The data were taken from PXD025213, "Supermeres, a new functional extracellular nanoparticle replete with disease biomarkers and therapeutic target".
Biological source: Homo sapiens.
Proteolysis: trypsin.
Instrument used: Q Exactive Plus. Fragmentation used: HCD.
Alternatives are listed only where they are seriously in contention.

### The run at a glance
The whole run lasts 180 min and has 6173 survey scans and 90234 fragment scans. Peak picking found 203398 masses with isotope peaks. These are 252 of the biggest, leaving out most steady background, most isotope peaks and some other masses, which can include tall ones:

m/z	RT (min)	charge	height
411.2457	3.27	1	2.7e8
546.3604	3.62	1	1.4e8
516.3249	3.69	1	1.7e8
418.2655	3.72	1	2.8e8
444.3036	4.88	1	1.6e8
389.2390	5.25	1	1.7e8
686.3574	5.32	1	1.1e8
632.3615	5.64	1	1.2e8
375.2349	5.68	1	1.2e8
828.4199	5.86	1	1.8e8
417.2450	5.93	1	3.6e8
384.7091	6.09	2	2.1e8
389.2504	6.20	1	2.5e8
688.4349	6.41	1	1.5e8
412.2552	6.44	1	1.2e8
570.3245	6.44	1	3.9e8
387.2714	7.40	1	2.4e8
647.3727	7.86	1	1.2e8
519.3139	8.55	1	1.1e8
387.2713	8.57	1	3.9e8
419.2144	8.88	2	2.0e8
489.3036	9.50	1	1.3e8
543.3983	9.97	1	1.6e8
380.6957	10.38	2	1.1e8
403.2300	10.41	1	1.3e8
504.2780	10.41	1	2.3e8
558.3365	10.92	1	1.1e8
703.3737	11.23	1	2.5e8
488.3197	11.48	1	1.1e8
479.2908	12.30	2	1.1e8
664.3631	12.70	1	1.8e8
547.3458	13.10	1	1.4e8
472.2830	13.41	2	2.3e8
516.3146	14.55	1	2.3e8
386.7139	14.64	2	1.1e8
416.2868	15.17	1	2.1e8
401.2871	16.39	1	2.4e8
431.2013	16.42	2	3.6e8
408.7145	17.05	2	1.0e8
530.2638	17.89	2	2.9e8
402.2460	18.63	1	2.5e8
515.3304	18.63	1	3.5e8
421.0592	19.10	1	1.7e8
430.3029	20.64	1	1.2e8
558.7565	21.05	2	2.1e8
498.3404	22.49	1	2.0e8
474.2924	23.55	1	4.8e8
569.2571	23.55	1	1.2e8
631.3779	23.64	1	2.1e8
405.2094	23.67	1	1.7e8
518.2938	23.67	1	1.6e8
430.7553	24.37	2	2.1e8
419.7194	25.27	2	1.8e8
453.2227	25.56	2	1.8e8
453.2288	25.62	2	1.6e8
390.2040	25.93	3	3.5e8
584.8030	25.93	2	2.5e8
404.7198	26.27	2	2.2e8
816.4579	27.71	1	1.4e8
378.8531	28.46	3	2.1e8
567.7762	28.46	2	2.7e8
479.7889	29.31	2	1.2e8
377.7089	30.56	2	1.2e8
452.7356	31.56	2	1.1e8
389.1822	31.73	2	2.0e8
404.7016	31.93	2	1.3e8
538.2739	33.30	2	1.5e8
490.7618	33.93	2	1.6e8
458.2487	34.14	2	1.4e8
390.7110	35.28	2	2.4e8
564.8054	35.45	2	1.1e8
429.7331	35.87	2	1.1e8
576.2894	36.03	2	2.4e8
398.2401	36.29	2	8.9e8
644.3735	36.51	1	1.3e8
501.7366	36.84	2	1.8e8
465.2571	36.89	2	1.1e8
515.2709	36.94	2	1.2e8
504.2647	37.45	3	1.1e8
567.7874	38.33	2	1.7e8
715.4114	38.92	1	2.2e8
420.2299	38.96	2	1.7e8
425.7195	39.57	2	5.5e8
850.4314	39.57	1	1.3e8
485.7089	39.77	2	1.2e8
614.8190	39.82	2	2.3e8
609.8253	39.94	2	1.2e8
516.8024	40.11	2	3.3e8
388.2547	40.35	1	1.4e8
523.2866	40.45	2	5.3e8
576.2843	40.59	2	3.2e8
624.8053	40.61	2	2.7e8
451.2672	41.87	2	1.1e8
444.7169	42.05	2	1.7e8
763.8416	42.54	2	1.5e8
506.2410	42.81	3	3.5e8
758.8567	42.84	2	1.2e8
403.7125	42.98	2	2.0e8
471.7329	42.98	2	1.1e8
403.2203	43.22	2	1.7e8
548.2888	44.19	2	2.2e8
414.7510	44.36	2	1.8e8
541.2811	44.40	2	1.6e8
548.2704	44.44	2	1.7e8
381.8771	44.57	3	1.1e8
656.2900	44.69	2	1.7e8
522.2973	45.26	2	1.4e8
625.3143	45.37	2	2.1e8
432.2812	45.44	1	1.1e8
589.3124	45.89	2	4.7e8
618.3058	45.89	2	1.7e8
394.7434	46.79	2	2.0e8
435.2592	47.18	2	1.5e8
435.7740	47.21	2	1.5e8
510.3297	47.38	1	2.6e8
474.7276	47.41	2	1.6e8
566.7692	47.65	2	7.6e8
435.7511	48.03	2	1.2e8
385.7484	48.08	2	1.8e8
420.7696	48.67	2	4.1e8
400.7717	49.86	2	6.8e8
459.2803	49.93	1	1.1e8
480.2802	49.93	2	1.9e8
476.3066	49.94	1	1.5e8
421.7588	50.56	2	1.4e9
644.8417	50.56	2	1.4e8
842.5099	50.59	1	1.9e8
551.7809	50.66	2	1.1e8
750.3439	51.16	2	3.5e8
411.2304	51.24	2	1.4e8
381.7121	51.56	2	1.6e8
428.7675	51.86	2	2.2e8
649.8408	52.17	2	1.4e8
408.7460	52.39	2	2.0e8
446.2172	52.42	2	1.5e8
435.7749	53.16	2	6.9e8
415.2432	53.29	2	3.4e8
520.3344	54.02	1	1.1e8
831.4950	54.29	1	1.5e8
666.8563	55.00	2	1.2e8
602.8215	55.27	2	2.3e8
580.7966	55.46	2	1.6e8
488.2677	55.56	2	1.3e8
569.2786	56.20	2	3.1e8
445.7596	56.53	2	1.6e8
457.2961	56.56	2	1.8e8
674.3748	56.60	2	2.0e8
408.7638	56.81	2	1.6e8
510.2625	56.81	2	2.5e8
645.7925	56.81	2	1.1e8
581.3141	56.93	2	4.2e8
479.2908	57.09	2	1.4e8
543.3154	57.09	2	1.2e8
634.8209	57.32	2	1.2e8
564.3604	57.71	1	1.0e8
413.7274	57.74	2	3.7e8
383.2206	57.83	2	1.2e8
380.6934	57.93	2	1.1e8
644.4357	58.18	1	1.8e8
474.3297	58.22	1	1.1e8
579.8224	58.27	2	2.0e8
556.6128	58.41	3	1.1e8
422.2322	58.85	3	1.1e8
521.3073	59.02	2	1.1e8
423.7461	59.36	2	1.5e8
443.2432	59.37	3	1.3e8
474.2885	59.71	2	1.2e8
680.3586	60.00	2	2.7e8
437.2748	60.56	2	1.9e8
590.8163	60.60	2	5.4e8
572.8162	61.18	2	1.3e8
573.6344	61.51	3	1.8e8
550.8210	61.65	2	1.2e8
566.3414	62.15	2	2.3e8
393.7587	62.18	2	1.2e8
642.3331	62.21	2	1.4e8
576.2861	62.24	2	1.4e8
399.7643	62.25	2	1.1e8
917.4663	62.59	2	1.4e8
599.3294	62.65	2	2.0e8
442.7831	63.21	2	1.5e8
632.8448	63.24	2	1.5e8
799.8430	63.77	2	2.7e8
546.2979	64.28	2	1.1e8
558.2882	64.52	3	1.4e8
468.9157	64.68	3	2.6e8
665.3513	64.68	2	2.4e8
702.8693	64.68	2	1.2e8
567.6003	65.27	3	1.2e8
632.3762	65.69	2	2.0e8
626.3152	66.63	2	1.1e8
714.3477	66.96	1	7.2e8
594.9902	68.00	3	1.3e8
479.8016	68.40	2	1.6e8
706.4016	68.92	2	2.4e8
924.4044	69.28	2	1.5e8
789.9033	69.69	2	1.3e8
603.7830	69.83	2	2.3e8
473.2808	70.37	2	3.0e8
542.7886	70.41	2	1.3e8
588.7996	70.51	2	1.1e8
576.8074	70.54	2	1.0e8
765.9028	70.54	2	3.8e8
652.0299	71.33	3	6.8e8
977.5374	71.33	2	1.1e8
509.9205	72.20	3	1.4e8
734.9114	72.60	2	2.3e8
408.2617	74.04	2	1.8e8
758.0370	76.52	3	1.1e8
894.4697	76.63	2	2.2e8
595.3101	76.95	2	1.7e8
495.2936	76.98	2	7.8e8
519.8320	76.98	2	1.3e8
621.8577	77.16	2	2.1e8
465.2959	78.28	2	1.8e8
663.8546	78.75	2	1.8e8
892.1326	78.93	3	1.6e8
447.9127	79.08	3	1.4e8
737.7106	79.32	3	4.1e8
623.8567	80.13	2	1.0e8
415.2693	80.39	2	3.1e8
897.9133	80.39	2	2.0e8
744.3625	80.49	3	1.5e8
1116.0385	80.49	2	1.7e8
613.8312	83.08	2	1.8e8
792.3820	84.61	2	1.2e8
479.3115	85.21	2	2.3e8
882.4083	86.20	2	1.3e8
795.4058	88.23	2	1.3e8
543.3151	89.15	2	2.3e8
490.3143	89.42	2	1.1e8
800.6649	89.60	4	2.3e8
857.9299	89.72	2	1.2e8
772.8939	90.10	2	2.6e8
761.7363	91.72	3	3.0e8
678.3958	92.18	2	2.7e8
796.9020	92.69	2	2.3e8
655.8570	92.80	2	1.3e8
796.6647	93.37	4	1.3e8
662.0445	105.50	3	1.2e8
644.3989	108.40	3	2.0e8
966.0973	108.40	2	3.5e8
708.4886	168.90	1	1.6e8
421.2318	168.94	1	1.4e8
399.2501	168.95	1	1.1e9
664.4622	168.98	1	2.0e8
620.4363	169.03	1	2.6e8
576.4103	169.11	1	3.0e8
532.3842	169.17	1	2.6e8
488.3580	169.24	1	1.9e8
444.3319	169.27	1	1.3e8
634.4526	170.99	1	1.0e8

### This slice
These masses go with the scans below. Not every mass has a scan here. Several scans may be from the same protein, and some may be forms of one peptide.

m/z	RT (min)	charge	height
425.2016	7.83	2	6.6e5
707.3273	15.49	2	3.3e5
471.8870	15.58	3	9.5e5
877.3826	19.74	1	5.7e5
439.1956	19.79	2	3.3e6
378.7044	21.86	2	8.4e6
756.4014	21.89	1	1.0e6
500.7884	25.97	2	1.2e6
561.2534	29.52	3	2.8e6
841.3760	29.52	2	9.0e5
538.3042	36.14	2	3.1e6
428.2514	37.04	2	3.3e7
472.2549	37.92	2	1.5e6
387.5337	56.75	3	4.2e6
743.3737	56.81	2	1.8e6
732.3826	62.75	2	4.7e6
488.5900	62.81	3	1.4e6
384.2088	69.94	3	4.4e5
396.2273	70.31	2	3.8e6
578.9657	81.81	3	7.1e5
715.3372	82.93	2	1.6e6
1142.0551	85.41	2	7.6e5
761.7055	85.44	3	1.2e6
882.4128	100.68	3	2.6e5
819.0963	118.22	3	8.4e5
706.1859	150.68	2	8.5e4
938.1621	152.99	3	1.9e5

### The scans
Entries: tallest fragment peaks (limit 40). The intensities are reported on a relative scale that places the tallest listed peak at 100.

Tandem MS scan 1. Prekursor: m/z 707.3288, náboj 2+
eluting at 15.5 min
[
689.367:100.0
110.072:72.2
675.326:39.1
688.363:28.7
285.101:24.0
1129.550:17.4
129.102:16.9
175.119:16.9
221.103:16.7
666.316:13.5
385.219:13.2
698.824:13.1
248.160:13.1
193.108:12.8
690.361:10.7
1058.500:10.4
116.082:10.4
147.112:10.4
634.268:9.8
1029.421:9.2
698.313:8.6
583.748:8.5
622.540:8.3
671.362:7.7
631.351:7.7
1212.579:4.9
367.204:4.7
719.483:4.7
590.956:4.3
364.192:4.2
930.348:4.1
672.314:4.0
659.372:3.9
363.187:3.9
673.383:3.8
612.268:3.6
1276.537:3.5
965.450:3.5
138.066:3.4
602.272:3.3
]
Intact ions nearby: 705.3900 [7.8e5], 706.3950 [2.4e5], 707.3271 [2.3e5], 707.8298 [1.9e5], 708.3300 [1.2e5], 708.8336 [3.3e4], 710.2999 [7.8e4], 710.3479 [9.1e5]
Interpreted peaks:
147.112  y1 +K
248.160  y2 +T
385.219  y3 +H
1058.500  y9
1129.550  y10 +A
285.101  b2 +HM(ox)
930.348  b8
1029.421  b9 +V
583.748  b10^2 +H
634.268  b11^2 +T
129.102  y1-H2O
367.204  y3-H2O
1212.579  y11-CH4SO
221.103  b2-CH4SO
675.326  precursor-CH4SO^2
698.313  precursor-H2O^2
110.072  H immonium
Assignment: HM(ox)ATTQDEVHTK
Reliability: 99%
Protein: Lymphocyte antigen 75 (LY75, O60449)

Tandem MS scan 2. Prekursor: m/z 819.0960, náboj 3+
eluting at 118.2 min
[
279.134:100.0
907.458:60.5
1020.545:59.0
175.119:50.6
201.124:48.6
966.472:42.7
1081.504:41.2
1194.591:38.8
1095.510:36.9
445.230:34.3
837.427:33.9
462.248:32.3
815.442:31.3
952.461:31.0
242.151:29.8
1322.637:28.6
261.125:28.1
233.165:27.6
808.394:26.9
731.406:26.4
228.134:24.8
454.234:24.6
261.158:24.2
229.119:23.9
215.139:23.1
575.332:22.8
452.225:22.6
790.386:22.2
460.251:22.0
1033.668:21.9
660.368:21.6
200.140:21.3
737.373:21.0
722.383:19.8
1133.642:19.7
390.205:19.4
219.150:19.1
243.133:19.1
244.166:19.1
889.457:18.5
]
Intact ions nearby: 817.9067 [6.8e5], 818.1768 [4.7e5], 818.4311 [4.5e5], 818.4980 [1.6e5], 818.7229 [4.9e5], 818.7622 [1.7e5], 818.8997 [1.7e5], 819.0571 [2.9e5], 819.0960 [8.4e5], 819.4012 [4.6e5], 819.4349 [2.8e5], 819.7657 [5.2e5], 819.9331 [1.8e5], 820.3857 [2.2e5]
Interpreted peaks:
737.373  y6
952.461  y8 +NT
1081.504  y9 +E
1194.591  y10 +L
1322.637  y11 +Q
452.225  b4
808.394  b8
907.458  b9 +V
454.234  b9^2
1020.545  b10 +L
1133.642  b11 +L
460.251  y4-H2O
815.442  y14-H2O^2
790.386  b8-H2O
889.457  b9-H2O
445.230  b9-H2O^2
200.140  internal-IN-CO
201.124  internal-TV
215.139  internal-LE-CO
228.134  internal-IN
242.151  internal-LQ
243.133  internal-LE
462.248  internal-HINP
Assignment: SHINPTGTVLLQLENTMQMSLK
Reliability: 90%
Protein: Alpha-galactosidase A (GLA, P06280)

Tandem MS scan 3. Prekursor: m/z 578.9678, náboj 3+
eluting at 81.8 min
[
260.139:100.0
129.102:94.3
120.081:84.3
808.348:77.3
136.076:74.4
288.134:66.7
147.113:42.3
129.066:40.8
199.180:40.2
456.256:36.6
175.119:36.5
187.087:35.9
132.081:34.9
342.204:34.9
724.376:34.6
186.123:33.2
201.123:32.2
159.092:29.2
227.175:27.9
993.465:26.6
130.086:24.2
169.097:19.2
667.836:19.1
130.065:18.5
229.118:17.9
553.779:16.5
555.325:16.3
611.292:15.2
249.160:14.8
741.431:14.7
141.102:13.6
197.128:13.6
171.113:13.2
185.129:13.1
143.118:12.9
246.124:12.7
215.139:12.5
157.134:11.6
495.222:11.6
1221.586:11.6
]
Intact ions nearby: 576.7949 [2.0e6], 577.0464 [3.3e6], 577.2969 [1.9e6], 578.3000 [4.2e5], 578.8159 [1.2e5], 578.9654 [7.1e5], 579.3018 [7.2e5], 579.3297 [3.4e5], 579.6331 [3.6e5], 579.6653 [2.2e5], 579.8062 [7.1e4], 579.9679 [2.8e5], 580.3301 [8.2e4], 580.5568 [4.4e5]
Interpreted peaks:
147.113  y1 +K
495.222  y4 +C(cam)ST
808.348  y7 +PTD
993.465  y9 +GK
553.779  y10^2 +L
1221.586  y11 +D
611.292  y11^2
667.836  y12^2 +I
724.376  y13^2 +L
288.134  b2 +TW
129.102  y1-H2O
130.086  y1-NH3
159.092  y3-H2O^2
260.139  a2
342.204  internal-LID
Assignment: TWLIDLGKPTDC(cam)STK
Reliability: 99%
Protein: Lymphocyte antigen 75 (LY75, O60449)

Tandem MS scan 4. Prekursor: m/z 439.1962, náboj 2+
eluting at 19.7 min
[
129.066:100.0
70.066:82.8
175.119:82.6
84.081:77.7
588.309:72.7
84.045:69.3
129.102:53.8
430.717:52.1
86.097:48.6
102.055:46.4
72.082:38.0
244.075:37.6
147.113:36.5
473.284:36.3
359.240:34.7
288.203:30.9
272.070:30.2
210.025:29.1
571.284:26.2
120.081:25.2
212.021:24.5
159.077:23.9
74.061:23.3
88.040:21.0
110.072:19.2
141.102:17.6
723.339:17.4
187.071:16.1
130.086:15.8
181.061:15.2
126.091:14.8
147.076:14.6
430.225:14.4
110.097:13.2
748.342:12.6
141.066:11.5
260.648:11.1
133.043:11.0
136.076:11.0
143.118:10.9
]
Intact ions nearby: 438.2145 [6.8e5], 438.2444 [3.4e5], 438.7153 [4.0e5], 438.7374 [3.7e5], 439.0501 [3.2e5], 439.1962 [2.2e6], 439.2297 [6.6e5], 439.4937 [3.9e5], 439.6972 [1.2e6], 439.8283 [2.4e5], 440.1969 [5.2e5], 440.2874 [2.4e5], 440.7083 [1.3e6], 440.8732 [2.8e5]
Interpreted peaks:
175.119  y1 +R
288.203  y2 +L
359.240  y3 +A
473.284  y4 +N
588.309  y5 +D
748.342  y6 +C(cam)
571.284  y5-NH3
272.070  b2-H2O
102.055  a1
84.045  E-H2O immonium
86.097  L/I immonium
88.040  D immonium
133.043  C(cam) immonium
Assignment: EC(cam)DNALR
Reliability: 99%
Protein: Talin-1 (TLN1, Q9Y490) (or a close relative)

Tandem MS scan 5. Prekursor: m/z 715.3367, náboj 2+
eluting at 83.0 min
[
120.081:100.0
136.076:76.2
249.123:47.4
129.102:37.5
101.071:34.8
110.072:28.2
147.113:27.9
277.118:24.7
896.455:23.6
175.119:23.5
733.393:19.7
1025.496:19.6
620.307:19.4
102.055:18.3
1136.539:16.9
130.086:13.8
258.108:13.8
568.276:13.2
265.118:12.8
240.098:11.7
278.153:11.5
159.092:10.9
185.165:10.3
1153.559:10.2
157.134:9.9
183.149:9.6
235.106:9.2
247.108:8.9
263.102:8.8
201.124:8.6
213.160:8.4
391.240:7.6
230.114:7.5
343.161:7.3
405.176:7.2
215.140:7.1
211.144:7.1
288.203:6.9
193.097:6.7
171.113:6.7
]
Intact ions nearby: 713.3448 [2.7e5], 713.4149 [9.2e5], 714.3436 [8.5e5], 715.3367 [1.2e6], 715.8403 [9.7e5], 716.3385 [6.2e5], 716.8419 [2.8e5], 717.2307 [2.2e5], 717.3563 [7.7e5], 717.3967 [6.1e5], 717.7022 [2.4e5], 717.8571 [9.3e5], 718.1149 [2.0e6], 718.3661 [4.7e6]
Interpreted peaks:
147.113  y1 +K
278.153  y2 +M
391.240  y3 +L
620.307  y5 +ND
733.393  y6 +L
896.455  y7 +Y
1025.496  y8 +E
1153.559  y9 +Q
277.118  b2 +FE
405.176  b3 +Q
129.102  y1-H2O
130.086  y1-NH3
1136.539  y9-NH3
568.276  y9-H2O^2
249.123  a2
230.114  internal-EQ-CO
240.098  internal-EQ-H2O
258.108  internal-EQ
343.161  internal-LND
101.071  Q immonium
102.055  E immonium
120.081  F immonium
136.076  Y immonium
Assignment: FEQEYLNDLMK
Reliability: 99%
Protein: Lymphocyte antigen 75 (LY75, O60449)

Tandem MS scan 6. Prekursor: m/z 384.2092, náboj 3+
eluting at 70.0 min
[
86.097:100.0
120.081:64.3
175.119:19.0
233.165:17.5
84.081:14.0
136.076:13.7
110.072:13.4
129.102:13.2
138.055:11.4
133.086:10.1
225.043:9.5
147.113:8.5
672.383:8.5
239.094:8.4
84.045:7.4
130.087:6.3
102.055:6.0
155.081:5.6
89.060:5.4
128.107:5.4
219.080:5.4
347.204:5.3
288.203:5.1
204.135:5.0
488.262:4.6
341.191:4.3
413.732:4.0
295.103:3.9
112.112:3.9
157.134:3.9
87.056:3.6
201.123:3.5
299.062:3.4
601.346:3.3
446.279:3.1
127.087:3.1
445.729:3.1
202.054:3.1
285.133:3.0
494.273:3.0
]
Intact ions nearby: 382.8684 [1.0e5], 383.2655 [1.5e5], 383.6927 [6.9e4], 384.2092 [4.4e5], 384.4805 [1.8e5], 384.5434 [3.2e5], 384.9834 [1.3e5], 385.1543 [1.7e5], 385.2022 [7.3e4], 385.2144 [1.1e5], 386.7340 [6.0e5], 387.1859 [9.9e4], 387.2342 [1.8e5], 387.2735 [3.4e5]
Interpreted peaks:
147.113  y1 +K
204.135  y2 +G
341.191  y3 +H
488.262  y4 +F
601.346  y5 +L
672.383  y6 +A
445.729  y8^2 +AM(ox)
129.102  y1-H2O
130.087  y1-NH3
413.732  y8-CH4SO^2
233.165  a2
219.080  internal-AM(ox)
285.133  internal-FH
84.081  K-NH3 immonium
86.097  L/I immonium
110.072  H immonium
120.081  F immonium
Assignment: FIAM(ox)ALFHGK
Reliability: 99%
Protein: E3 ubiquitin-protein ligase Itchy homolog (ITCH, Q96J02) (or a close relative)

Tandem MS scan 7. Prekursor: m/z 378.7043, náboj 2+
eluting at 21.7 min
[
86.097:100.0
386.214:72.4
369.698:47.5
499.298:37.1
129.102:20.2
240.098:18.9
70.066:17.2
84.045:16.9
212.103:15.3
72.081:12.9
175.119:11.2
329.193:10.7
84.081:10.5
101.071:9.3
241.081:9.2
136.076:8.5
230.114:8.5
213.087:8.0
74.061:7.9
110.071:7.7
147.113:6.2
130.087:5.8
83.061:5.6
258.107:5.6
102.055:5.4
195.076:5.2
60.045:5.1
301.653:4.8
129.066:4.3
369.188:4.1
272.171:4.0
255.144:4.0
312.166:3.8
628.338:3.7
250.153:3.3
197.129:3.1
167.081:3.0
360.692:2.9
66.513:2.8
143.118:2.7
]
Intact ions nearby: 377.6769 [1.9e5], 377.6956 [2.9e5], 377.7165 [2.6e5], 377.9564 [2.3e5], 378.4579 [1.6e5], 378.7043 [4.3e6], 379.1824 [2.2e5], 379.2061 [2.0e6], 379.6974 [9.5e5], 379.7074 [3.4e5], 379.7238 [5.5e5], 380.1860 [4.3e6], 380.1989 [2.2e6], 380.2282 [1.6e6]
Interpreted peaks:
175.119  y1 +R
272.171  y2 +P
329.193  y3 +G
386.214  y4 +G
499.298  y5 +I
250.153  y5^2
628.338  y6 +E
258.107  b2 +QE
255.144  y2-NH3
312.166  y3-NH3
369.188  y4-NH3
240.098  b2-H2O
241.081  b2-NH3
101.071  a1
230.114  a2
369.698  precursor-H2O^2
212.103  internal-GGP
70.066  P immonium
84.045  E-H2O immonium
86.097  L/I immonium
102.055  E immonium
Assignment: QEIGGPR
Reliability: 99%
Protein: Alpha-galactosidase A (GLA, P06280)

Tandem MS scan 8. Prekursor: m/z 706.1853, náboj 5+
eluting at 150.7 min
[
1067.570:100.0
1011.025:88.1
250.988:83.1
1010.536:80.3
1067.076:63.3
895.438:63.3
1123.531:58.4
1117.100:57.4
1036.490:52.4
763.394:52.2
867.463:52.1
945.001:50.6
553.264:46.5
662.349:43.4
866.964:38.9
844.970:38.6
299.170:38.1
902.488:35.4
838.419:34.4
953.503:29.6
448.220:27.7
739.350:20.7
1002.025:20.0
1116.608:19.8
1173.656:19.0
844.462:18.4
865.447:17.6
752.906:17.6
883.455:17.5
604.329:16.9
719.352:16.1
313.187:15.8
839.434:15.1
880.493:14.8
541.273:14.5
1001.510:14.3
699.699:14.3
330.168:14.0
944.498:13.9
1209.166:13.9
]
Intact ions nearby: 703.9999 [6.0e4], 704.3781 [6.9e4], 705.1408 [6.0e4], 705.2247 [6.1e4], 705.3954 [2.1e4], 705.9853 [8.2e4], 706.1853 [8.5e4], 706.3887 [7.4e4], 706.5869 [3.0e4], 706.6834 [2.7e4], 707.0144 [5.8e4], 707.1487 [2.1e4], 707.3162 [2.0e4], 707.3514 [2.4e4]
Interpreted peaks:
604.329  y5
866.964  y16^2
902.488  y17^2 +A
1010.536  y19^2 +DT
1067.076  y20^2 +L
1116.608  y21^2 +V
299.170  b4
883.455  b10
944.498  y18-NH3^2
1001.510  y19-H2O^2
1002.025  y19-NH3^2
865.447  b10-H2O
313.187  internal-QAI
330.168  internal-LDT
867.463  y16^2 isotope
945.001  y18-NH3^2 isotope
1067.570  y20^2 isotope
1117.100  y21^2 isotope
Assignment: GVAALTSDPAVQAIVLDTASDVLDKASSLIEEAKK at M+1
Reliability: 50%
Alternative assignments: GVAALTSDPAVQ(deam)AIVLDTASDVLDKASSLIEEAKK (prob. 5%)
The 1 Da shift has two readings: isotope or deamidation.
Protein: Talin-1 (TLN1, Q9Y490), if the peptide is right

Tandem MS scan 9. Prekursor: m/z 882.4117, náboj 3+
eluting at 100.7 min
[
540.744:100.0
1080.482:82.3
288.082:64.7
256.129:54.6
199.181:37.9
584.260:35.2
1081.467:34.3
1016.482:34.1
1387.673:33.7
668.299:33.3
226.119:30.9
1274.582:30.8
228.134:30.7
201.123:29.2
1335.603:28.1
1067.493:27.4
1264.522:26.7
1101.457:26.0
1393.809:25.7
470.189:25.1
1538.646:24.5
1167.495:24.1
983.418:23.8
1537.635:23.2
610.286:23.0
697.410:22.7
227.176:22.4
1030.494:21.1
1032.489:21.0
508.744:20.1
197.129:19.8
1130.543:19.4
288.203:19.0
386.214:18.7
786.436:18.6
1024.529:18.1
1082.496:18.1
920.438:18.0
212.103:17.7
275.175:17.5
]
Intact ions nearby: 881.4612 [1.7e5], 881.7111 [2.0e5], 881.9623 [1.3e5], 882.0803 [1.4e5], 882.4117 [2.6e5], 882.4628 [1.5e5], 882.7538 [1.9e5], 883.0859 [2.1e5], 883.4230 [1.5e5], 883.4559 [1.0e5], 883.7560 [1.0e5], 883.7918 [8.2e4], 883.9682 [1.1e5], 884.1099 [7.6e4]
Interpreted peaks:
610.286  y6
1080.482  y11
540.744  y11^2
584.260  y12^2 +S
1335.603  y14 +PA
668.299  y14^2
1067.493  b9
1016.482  y11-CH4SO
508.744  y11-CH4SO^2
212.103  internal-PGG
256.129  internal-PAS
Assignment: AVTFSNWNFLEPASPGGC(cam)VAM(ox)STGK at M+1
Reliability: 90%
Protein: Lymphocyte antigen 75 (LY75, O60449)

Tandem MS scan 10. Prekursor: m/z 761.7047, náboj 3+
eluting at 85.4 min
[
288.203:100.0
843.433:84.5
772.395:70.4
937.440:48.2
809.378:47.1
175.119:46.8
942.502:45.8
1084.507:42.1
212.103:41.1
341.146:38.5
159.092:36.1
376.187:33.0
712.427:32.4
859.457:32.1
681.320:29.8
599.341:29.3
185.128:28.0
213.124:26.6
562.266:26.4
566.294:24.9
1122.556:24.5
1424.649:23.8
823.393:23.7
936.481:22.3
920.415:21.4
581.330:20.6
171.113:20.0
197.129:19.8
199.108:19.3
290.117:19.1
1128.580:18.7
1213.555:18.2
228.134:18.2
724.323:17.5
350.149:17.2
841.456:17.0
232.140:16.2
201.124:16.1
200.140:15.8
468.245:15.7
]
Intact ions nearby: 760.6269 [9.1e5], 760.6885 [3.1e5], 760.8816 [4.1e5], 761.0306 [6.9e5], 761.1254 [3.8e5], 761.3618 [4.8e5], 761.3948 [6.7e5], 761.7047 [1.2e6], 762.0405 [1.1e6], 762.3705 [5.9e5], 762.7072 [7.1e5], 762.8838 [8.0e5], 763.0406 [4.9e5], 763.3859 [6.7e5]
Interpreted peaks:
175.119  y1 +R
288.203  y2 +I
566.294  y4 +YD
681.320  y5 +D
809.378  y6 +Q
937.440  y7 +Q
1084.507  y8 +F
1213.555  y9 +E
1424.649  y11 +PN
199.108  b2 +TP
599.341  b6
712.427  b7 +I
859.457  b8 +M(ox)
920.415  y7-NH3
468.245  b5-H2O
581.330  b6-H2O
841.456  b8-H2O
171.113  a2
197.129  internal-PV
212.103  internal-PN
341.146  internal-PNE
Assignment: TPVSTIIM(ox)PNEFQQDYDIR
Reliability: 99%
Protein: Lymphocyte antigen 75 (LY75, O60449)

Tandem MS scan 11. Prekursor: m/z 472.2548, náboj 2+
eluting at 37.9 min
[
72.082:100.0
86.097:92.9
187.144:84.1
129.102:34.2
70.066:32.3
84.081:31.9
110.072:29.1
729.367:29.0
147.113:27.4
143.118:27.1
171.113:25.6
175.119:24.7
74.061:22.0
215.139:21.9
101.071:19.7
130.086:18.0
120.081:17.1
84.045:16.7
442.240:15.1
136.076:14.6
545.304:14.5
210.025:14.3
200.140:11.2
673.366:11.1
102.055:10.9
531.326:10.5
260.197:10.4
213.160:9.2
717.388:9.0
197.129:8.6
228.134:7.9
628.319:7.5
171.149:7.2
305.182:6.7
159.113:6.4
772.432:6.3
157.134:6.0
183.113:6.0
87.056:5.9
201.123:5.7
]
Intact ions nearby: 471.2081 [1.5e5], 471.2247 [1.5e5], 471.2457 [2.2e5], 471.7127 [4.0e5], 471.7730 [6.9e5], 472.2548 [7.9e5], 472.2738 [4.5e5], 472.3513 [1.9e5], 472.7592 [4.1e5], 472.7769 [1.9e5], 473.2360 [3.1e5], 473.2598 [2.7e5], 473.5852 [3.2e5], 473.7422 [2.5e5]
Interpreted peaks:
147.113  y1 +K
305.182  y3 +SA
442.240  y4 +H
628.319  y5 +W
729.367  y6 +T
215.139  b2 +TL
129.102  y1-H2O
130.086  y1-NH3
200.140  y2-H2O
201.123  y2-NH3
197.129  b2-H2O
74.061  a1
187.144  a2
84.081  K-NH3 immonium
86.097  L/I immonium
110.072  H immonium
Assignment: TLTWHSAK
Reliability: 99%
Protein: Lymphocyte antigen 75 (LY75, O60449)

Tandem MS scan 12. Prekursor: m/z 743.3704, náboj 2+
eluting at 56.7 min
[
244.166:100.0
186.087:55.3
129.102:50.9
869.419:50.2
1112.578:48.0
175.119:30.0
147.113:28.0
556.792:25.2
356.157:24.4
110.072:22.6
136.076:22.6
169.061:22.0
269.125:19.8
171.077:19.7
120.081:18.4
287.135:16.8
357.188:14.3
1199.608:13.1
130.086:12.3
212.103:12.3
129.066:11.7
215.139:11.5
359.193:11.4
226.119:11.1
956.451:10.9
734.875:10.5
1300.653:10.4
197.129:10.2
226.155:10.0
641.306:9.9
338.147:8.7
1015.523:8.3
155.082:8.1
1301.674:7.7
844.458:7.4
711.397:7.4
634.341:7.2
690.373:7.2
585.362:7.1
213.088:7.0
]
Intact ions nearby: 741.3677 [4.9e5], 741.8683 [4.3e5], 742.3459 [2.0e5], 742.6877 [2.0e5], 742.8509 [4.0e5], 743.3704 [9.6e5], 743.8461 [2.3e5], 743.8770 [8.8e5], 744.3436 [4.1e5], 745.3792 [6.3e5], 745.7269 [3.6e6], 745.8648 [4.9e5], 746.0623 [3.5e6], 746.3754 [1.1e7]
Interpreted peaks:
147.113  y1 +K
244.166  y2 +P
359.193  y3 +D
585.362  y5 +LL
844.458  y7 +C(cam)V
1015.523  y9 +GN
1112.578  y10 +P
556.792  y10^2
1199.608  y11 +S
1300.653  y12 +T
186.087  b2 +GQ
287.135  b3 +T
129.102  y1-H2O
130.086  y1-NH3
226.155  y2-H2O
169.061  b2-NH3
269.125  b3-H2O
356.157  b4-H2O
155.082  internal-PG
213.088  internal-DP
641.306  internal-PGNC(cam)VL
Assignment: GQTSPGNC(cam)VLLDPK
Reliability: 99%
Protein: Lymphocyte antigen 75 (LY75, O60449)

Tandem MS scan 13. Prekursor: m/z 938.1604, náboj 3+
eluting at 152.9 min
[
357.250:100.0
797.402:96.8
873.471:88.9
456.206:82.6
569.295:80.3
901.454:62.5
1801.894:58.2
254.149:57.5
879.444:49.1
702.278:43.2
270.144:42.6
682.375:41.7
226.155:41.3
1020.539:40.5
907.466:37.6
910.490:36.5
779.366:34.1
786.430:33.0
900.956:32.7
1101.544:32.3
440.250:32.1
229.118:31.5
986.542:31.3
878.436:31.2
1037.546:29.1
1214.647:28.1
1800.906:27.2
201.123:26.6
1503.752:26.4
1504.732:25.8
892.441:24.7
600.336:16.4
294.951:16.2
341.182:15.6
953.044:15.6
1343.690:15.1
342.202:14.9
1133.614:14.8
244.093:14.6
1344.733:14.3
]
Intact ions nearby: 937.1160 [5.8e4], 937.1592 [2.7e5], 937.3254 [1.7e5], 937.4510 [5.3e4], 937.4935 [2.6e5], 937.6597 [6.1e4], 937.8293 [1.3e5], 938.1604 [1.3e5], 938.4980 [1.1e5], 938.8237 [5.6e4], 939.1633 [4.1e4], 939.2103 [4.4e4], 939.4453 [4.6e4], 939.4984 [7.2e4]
Interpreted peaks:
907.466  b9
1020.539  b10 +L
1133.614  b11 +L
342.202  y3-H2O
Assignment: SHINPTGTVLLQLENTM(ox)QMSLKDLL
Reliability: 30%
Alternative assignments: SHINPTGTVLLQLENTMQM(ox)SLKDLL (prob. 25%)
Positional isomers that this scan does not fully resolve.
Protein: Alpha-galactosidase A (GLA, P06280), if the peptide is right

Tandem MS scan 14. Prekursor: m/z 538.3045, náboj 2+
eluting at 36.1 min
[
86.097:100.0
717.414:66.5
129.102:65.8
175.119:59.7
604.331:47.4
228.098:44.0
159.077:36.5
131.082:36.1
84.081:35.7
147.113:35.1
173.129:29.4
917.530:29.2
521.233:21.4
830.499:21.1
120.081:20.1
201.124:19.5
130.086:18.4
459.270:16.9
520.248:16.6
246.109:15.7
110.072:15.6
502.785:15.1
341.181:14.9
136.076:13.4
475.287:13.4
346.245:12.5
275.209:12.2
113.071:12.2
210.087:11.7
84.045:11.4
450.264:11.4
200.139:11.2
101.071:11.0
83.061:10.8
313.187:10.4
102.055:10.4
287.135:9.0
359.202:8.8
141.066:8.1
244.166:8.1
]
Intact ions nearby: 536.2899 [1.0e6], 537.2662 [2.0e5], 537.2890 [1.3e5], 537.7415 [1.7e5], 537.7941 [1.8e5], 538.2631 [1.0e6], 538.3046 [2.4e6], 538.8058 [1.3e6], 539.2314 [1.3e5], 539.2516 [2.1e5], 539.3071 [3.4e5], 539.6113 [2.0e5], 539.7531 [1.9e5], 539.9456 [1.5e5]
Interpreted peaks:
147.113  y1 +K
275.209  y2 +K
346.245  y3 +A
475.287  y4 +E
604.331  y5 +E
717.414  y6 +I
830.499  y7 +L
917.530  y8 +S
459.270  y8^2
502.785  y9^2 +S
159.077  b2 +AS
246.109  b3 +S
129.102  y1-H2O
130.086  y1-NH3
450.264  y8-H2O^2
141.066  b2-H2O
228.098  b3-H2O
341.181  b4-H2O
131.082  a2
173.129  internal-SL-CO
200.139  internal-AK
201.124  internal-SL
84.045  E-H2O immonium
84.081  K-NH3 immonium
86.097  L/I immonium
102.055  E immonium
Assignment: ASSLIEEAKK
Reliability: 99%
Protein: Talin-1 (TLN1, Q9Y490)

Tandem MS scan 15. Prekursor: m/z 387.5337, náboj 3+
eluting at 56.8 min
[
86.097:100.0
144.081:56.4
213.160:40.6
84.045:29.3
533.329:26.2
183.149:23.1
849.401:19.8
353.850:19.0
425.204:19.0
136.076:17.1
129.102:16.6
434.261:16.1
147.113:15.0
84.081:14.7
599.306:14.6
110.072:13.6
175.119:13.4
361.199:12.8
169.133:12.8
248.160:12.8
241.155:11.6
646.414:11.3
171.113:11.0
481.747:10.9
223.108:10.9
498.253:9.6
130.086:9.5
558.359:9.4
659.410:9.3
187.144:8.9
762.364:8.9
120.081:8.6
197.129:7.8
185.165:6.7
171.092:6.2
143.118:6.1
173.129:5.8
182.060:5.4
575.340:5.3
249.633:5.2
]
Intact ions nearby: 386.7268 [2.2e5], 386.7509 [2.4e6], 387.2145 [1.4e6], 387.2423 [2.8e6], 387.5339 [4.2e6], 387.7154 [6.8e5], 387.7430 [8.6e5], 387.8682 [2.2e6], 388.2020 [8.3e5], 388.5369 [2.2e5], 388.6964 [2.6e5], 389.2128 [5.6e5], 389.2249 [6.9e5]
Interpreted peaks:
175.119  y1 +R
361.199  y2 +W
498.253  y3 +H
249.633  y3^2
599.306  y4 +T
762.364  y5 +Y
849.401  y6 +S
425.204  y6^2
481.747  y7^2 +L
353.850  y8^3 +P
171.113  a2
86.097  L/I immonium
110.072  H immonium
136.076  Y immonium
Assignment: TPLSYTHWR
Reliability: 99%
Protein: Lymphocyte antigen 75 (LY75, O60449)

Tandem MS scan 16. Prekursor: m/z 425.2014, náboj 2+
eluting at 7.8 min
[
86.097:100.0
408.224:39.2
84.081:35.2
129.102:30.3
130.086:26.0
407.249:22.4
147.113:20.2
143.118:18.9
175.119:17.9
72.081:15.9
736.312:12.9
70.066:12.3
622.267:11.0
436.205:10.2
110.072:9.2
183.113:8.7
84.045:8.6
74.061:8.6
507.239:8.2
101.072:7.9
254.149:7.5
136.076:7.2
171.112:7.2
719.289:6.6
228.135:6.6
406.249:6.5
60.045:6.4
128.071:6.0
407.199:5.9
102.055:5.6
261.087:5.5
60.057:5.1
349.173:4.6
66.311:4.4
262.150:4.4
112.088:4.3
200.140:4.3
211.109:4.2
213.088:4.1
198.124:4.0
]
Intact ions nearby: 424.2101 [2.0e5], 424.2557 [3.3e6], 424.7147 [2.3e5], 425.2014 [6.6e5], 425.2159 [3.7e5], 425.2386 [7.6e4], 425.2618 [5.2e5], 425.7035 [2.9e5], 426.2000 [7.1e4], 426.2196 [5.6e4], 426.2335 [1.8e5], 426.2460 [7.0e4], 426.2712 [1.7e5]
Interpreted peaks:
147.113  y1 +K
349.173  y3 +SD
436.205  y4 +S
507.239  y5 +A
622.267  y6 +D
736.312  y7 +N
228.135  b2 +LN
129.102  y1-H2O
130.086  y1-NH3
719.289  y7-NH3
211.109  b2-NH3
200.140  a2
60.045  S immonium
84.081  K-NH3 immonium
86.097  L/I immonium
Assignment: LNDASSDK
Reliability: 99%
Protein: Lymphocyte antigen 75 (LY75, O60449)

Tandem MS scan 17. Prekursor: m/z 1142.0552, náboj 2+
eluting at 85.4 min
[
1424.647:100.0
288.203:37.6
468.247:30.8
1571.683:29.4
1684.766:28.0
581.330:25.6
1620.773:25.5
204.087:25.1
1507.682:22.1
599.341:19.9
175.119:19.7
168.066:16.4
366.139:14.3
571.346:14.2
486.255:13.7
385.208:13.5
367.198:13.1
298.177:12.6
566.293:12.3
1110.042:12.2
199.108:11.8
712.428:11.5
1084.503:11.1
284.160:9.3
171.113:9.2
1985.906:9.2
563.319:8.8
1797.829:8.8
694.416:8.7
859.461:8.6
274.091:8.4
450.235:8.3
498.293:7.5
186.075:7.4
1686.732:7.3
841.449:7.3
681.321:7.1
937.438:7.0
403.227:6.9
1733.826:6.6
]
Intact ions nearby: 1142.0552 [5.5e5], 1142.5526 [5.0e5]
Same neutral mass as scan 10, in a different charge state and at about the same time. The peaks in common include scan 10's b8, y1, y2, y4, y5, y7, y8 and y11.
Interpreted peaks:
175.119  y1 +R
288.203  y2 +I
403.227  y3 +D
566.293  y4 +Y
681.321  y5 +D
937.438  y7 +QQ
1084.503  y8 +F
1424.647  y11 +PNE
1571.683  y12 +M(ox)
1684.766  y13 +I
199.108  b2 +TP
298.177  b3 +V
385.208  b4 +S
486.255  b5 +T
599.341  b6 +I
712.428  b7 +I
859.461  b8 +M(ox)
1507.682  y12-CH4SO
1620.773  y13-CH4SO
367.198  b4-H2O
468.247  b5-H2O
581.330  b6-H2O
694.416  b7-H2O
841.449  b8-H2O
171.113  a2
571.346  a6
284.160  internal-PVS
498.293  internal-PVSTI
Assignment: TPVSTIIM(ox)PNEFQQDYDIR
Reliability: 99%
Protein: Lymphocyte antigen 75 (LY75, O60449)

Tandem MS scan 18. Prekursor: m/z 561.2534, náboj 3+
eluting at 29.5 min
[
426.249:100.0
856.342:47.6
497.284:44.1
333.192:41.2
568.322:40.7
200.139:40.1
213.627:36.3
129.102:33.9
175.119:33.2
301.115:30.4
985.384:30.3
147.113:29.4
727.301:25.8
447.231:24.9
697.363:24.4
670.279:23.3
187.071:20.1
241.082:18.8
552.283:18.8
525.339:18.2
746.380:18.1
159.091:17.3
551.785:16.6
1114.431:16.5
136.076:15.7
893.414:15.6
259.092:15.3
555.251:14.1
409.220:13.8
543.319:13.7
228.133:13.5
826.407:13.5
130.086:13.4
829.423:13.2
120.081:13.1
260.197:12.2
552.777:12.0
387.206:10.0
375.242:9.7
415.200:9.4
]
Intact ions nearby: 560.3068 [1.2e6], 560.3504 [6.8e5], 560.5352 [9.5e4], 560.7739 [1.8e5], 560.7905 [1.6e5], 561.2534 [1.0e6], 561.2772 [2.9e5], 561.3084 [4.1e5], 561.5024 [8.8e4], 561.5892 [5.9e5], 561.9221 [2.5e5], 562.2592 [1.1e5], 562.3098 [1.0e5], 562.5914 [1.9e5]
Interpreted peaks:
175.119  y1 +R
426.249  y4 +PGP
213.627  y4^2
497.284  y5 +A
568.322  y6 +A
697.363  y7 +E
826.407  y8 +E
555.251  b5
670.279  b6 +D
727.301  b7 +G
856.342  b8 +E
985.384  b9 +E
1114.431  b10 +E
409.220  y4-NH3
187.071  internal-GE
241.082  internal-EE-H2O
259.092  internal-EE
Assignment: RGPDEDGEEEAAPGPR
Reliability: 99%
Protein: Protein tweety homolog 3 (TTYH3, Q9C0H2)

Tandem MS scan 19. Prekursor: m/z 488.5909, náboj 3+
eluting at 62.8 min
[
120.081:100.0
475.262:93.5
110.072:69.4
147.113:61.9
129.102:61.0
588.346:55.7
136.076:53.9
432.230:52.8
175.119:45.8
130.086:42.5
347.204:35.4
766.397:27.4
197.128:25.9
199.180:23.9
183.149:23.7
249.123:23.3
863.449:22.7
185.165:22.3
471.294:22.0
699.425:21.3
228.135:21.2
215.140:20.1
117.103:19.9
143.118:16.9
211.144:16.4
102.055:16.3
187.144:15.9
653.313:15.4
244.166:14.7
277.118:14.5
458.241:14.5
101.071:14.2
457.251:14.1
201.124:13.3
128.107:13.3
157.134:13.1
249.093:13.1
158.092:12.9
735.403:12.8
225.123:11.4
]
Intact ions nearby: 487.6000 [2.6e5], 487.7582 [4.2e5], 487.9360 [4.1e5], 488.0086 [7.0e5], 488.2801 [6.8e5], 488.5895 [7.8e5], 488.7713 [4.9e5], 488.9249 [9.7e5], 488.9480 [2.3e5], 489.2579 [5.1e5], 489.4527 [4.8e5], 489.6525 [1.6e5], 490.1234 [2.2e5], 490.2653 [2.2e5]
Interpreted peaks:
175.119  y1 +R
347.204  y3 +TA
475.262  y4 +Q
588.346  y5 +I
249.093  b2 +TM(ox)
158.092  y1-NH3
457.251  y4-H2O
458.241  y4-NH3
228.135  internal-GGL
101.071  Q immonium
102.055  E immonium
Assignment: TM(ox)LESAGGLIQTAR
Reliability: 90%
Protein: Talin-1 (TLN1, Q9Y490)

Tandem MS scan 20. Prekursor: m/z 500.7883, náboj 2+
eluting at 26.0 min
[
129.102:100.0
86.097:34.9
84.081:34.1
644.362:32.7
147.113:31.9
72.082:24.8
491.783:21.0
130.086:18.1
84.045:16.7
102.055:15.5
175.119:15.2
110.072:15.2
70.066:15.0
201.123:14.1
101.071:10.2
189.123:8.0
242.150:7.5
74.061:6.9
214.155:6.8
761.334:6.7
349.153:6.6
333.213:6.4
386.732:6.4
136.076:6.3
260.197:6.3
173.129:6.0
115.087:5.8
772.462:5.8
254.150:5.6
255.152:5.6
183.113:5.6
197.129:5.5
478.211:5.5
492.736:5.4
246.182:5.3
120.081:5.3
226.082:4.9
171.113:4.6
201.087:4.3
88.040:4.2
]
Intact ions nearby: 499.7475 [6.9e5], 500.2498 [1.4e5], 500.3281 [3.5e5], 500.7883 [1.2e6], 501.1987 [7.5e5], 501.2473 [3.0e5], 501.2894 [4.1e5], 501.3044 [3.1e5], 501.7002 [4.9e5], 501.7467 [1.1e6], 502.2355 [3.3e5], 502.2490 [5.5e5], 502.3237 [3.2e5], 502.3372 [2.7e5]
Interpreted peaks:
147.113  y1 +K
246.182  y2 +V
333.213  y3 +S
644.362  y6 +PVD
772.462  y7 +K
386.732  y7^2
129.102  y1-H2O
130.086  y1-NH3
102.055  a1
201.123  a2
491.783  precursor-H2O^2
70.066  P immonium
72.082  V immonium
84.045  E-H2O immonium
84.081  K-NH3 immonium
88.040  D immonium
Assignment: EVKPVDSVK
Reliability: 99%
Protein: Lymphocyte antigen 75 (LY75, O60449)

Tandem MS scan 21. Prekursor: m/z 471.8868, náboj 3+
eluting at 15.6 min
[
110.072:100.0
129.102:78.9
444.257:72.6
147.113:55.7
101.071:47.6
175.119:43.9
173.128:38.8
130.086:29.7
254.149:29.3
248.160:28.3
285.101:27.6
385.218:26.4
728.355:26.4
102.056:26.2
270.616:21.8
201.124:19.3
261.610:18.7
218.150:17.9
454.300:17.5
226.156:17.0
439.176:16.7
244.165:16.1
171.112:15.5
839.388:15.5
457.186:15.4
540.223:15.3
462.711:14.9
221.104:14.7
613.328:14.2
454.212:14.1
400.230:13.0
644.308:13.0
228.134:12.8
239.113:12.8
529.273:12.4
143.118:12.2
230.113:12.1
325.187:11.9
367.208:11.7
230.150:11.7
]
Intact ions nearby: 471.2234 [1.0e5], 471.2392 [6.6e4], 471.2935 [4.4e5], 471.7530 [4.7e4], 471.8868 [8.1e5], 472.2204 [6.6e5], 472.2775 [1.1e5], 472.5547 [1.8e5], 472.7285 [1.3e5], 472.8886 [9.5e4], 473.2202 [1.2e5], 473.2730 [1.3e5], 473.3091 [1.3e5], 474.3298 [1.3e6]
The same neutral mass as scan 1, in a different charge state and at about the same time. Shared peaks include that scan's b2, y1, y2 and y3.
Interpreted peaks:
147.113  y1 +K
248.160  y2 +T
385.218  y3 +H
613.328  y5 +EV
728.355  y6 +D
285.101  b2 +HM(ox)
457.186  b4 +AT
129.102  y1-H2O
130.086  y1-NH3
230.150  y2-H2O
367.208  y3-H2O
839.388  y7-NH3
221.104  b2-CH4SO
439.176  b4-H2O
540.223  b5-H2O
270.616  b5-H2O^2
230.113  internal-TQ
239.113  internal-HT
101.071  Q immonium
102.056  E immonium
110.072  H immonium
Assignment: HM(ox)ATTQDEVHTK
Reliability: 99%
Protein: Lymphocyte antigen 75 (LY75, O60449)

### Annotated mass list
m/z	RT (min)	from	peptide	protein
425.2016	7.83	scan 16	LNDASSDK	LY75
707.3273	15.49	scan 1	HM(ox)ATTQDEVHTK	LY75
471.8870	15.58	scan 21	HM(ox)ATTQDEVHTK	LY75
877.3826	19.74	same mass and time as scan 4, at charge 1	EC(cam)DNALR	TLN1 (or a close relative)
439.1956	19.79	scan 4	EC(cam)DNALR	TLN1 (or a close relative)
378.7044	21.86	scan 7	QEIGGPR	GLA
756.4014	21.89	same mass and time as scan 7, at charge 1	QEIGGPR	GLA
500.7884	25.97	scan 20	EVKPVDSVK	LY75
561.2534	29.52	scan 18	RGPDEDGEEEAAPGPR	TTYH3
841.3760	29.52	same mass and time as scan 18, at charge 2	RGPDEDGEEEAAPGPR	TTYH3
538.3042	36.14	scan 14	ASSLIEEAKK	TLN1
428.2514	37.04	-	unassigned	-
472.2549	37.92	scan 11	TLTWHSAK	LY75
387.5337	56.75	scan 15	TPLSYTHWR	LY75
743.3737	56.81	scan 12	GQTSPGNC(cam)VLLDPK	LY75
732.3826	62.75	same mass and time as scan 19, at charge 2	TM(ox)LESAGGLIQTAR	TLN1
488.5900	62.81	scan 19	TM(ox)LESAGGLIQTAR	TLN1
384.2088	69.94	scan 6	FIAM(ox)ALFHGK	ITCH (or a close relative)
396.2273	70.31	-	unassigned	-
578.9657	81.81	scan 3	TWLIDLGKPTDC(cam)STK	LY75
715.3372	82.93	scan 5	FEQEYLNDLMK	LY75
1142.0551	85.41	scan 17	TPVSTIIM(ox)PNEFQQDYDIR	LY75
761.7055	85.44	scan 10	TPVSTIIM(ox)PNEFQQDYDIR	LY75
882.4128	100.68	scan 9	AVTFSNWNFLEPASPGGC(cam)VAM(ox)STGK at M+1	LY75
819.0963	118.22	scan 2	SHINPTGTVLLQLENTMQMSLK	GLA
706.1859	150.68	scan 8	GVAALTSDPAVQAIVLDTASDVLDKASSLIEEAKK at M+1 (uncertain)	TLN1, if the peptide is right
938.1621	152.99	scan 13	SHINPTGTVLLQLENTM(ox)QMSLKDLL (only a guess)	GLA, if the peptide is right

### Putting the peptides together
- Scans 1, 3, 5, 9, 10, 11, 12, 15, 16, 17, 20 and 21: 10 peptides of Lymphocyte antigen 75 (LY75, O60449). These scans cover residues 492-499, 536-546, 580-604, 732-750, 911-925, 1121-1128, 1230-1238, 1265-1276, 1329-1337 and 1481-1494 of its 1722 residues.
- Scans 2 and 7: 2 peptides of Alpha-galactosidase A (GLA, P06280). These scans cover residues 357-363 and 405-426 of its 429 residues. Scan 13 may belong here too.
- Scans 4, 14 and 19: 3 peptides of Talin-1 (TLN1, Q9Y490). These scans cover residues 1162-1171, 1362-1368 and 1605-1618 of its 2541 residues. 1 of the peptides could also come from a close relative. Scan 8 may belong here too.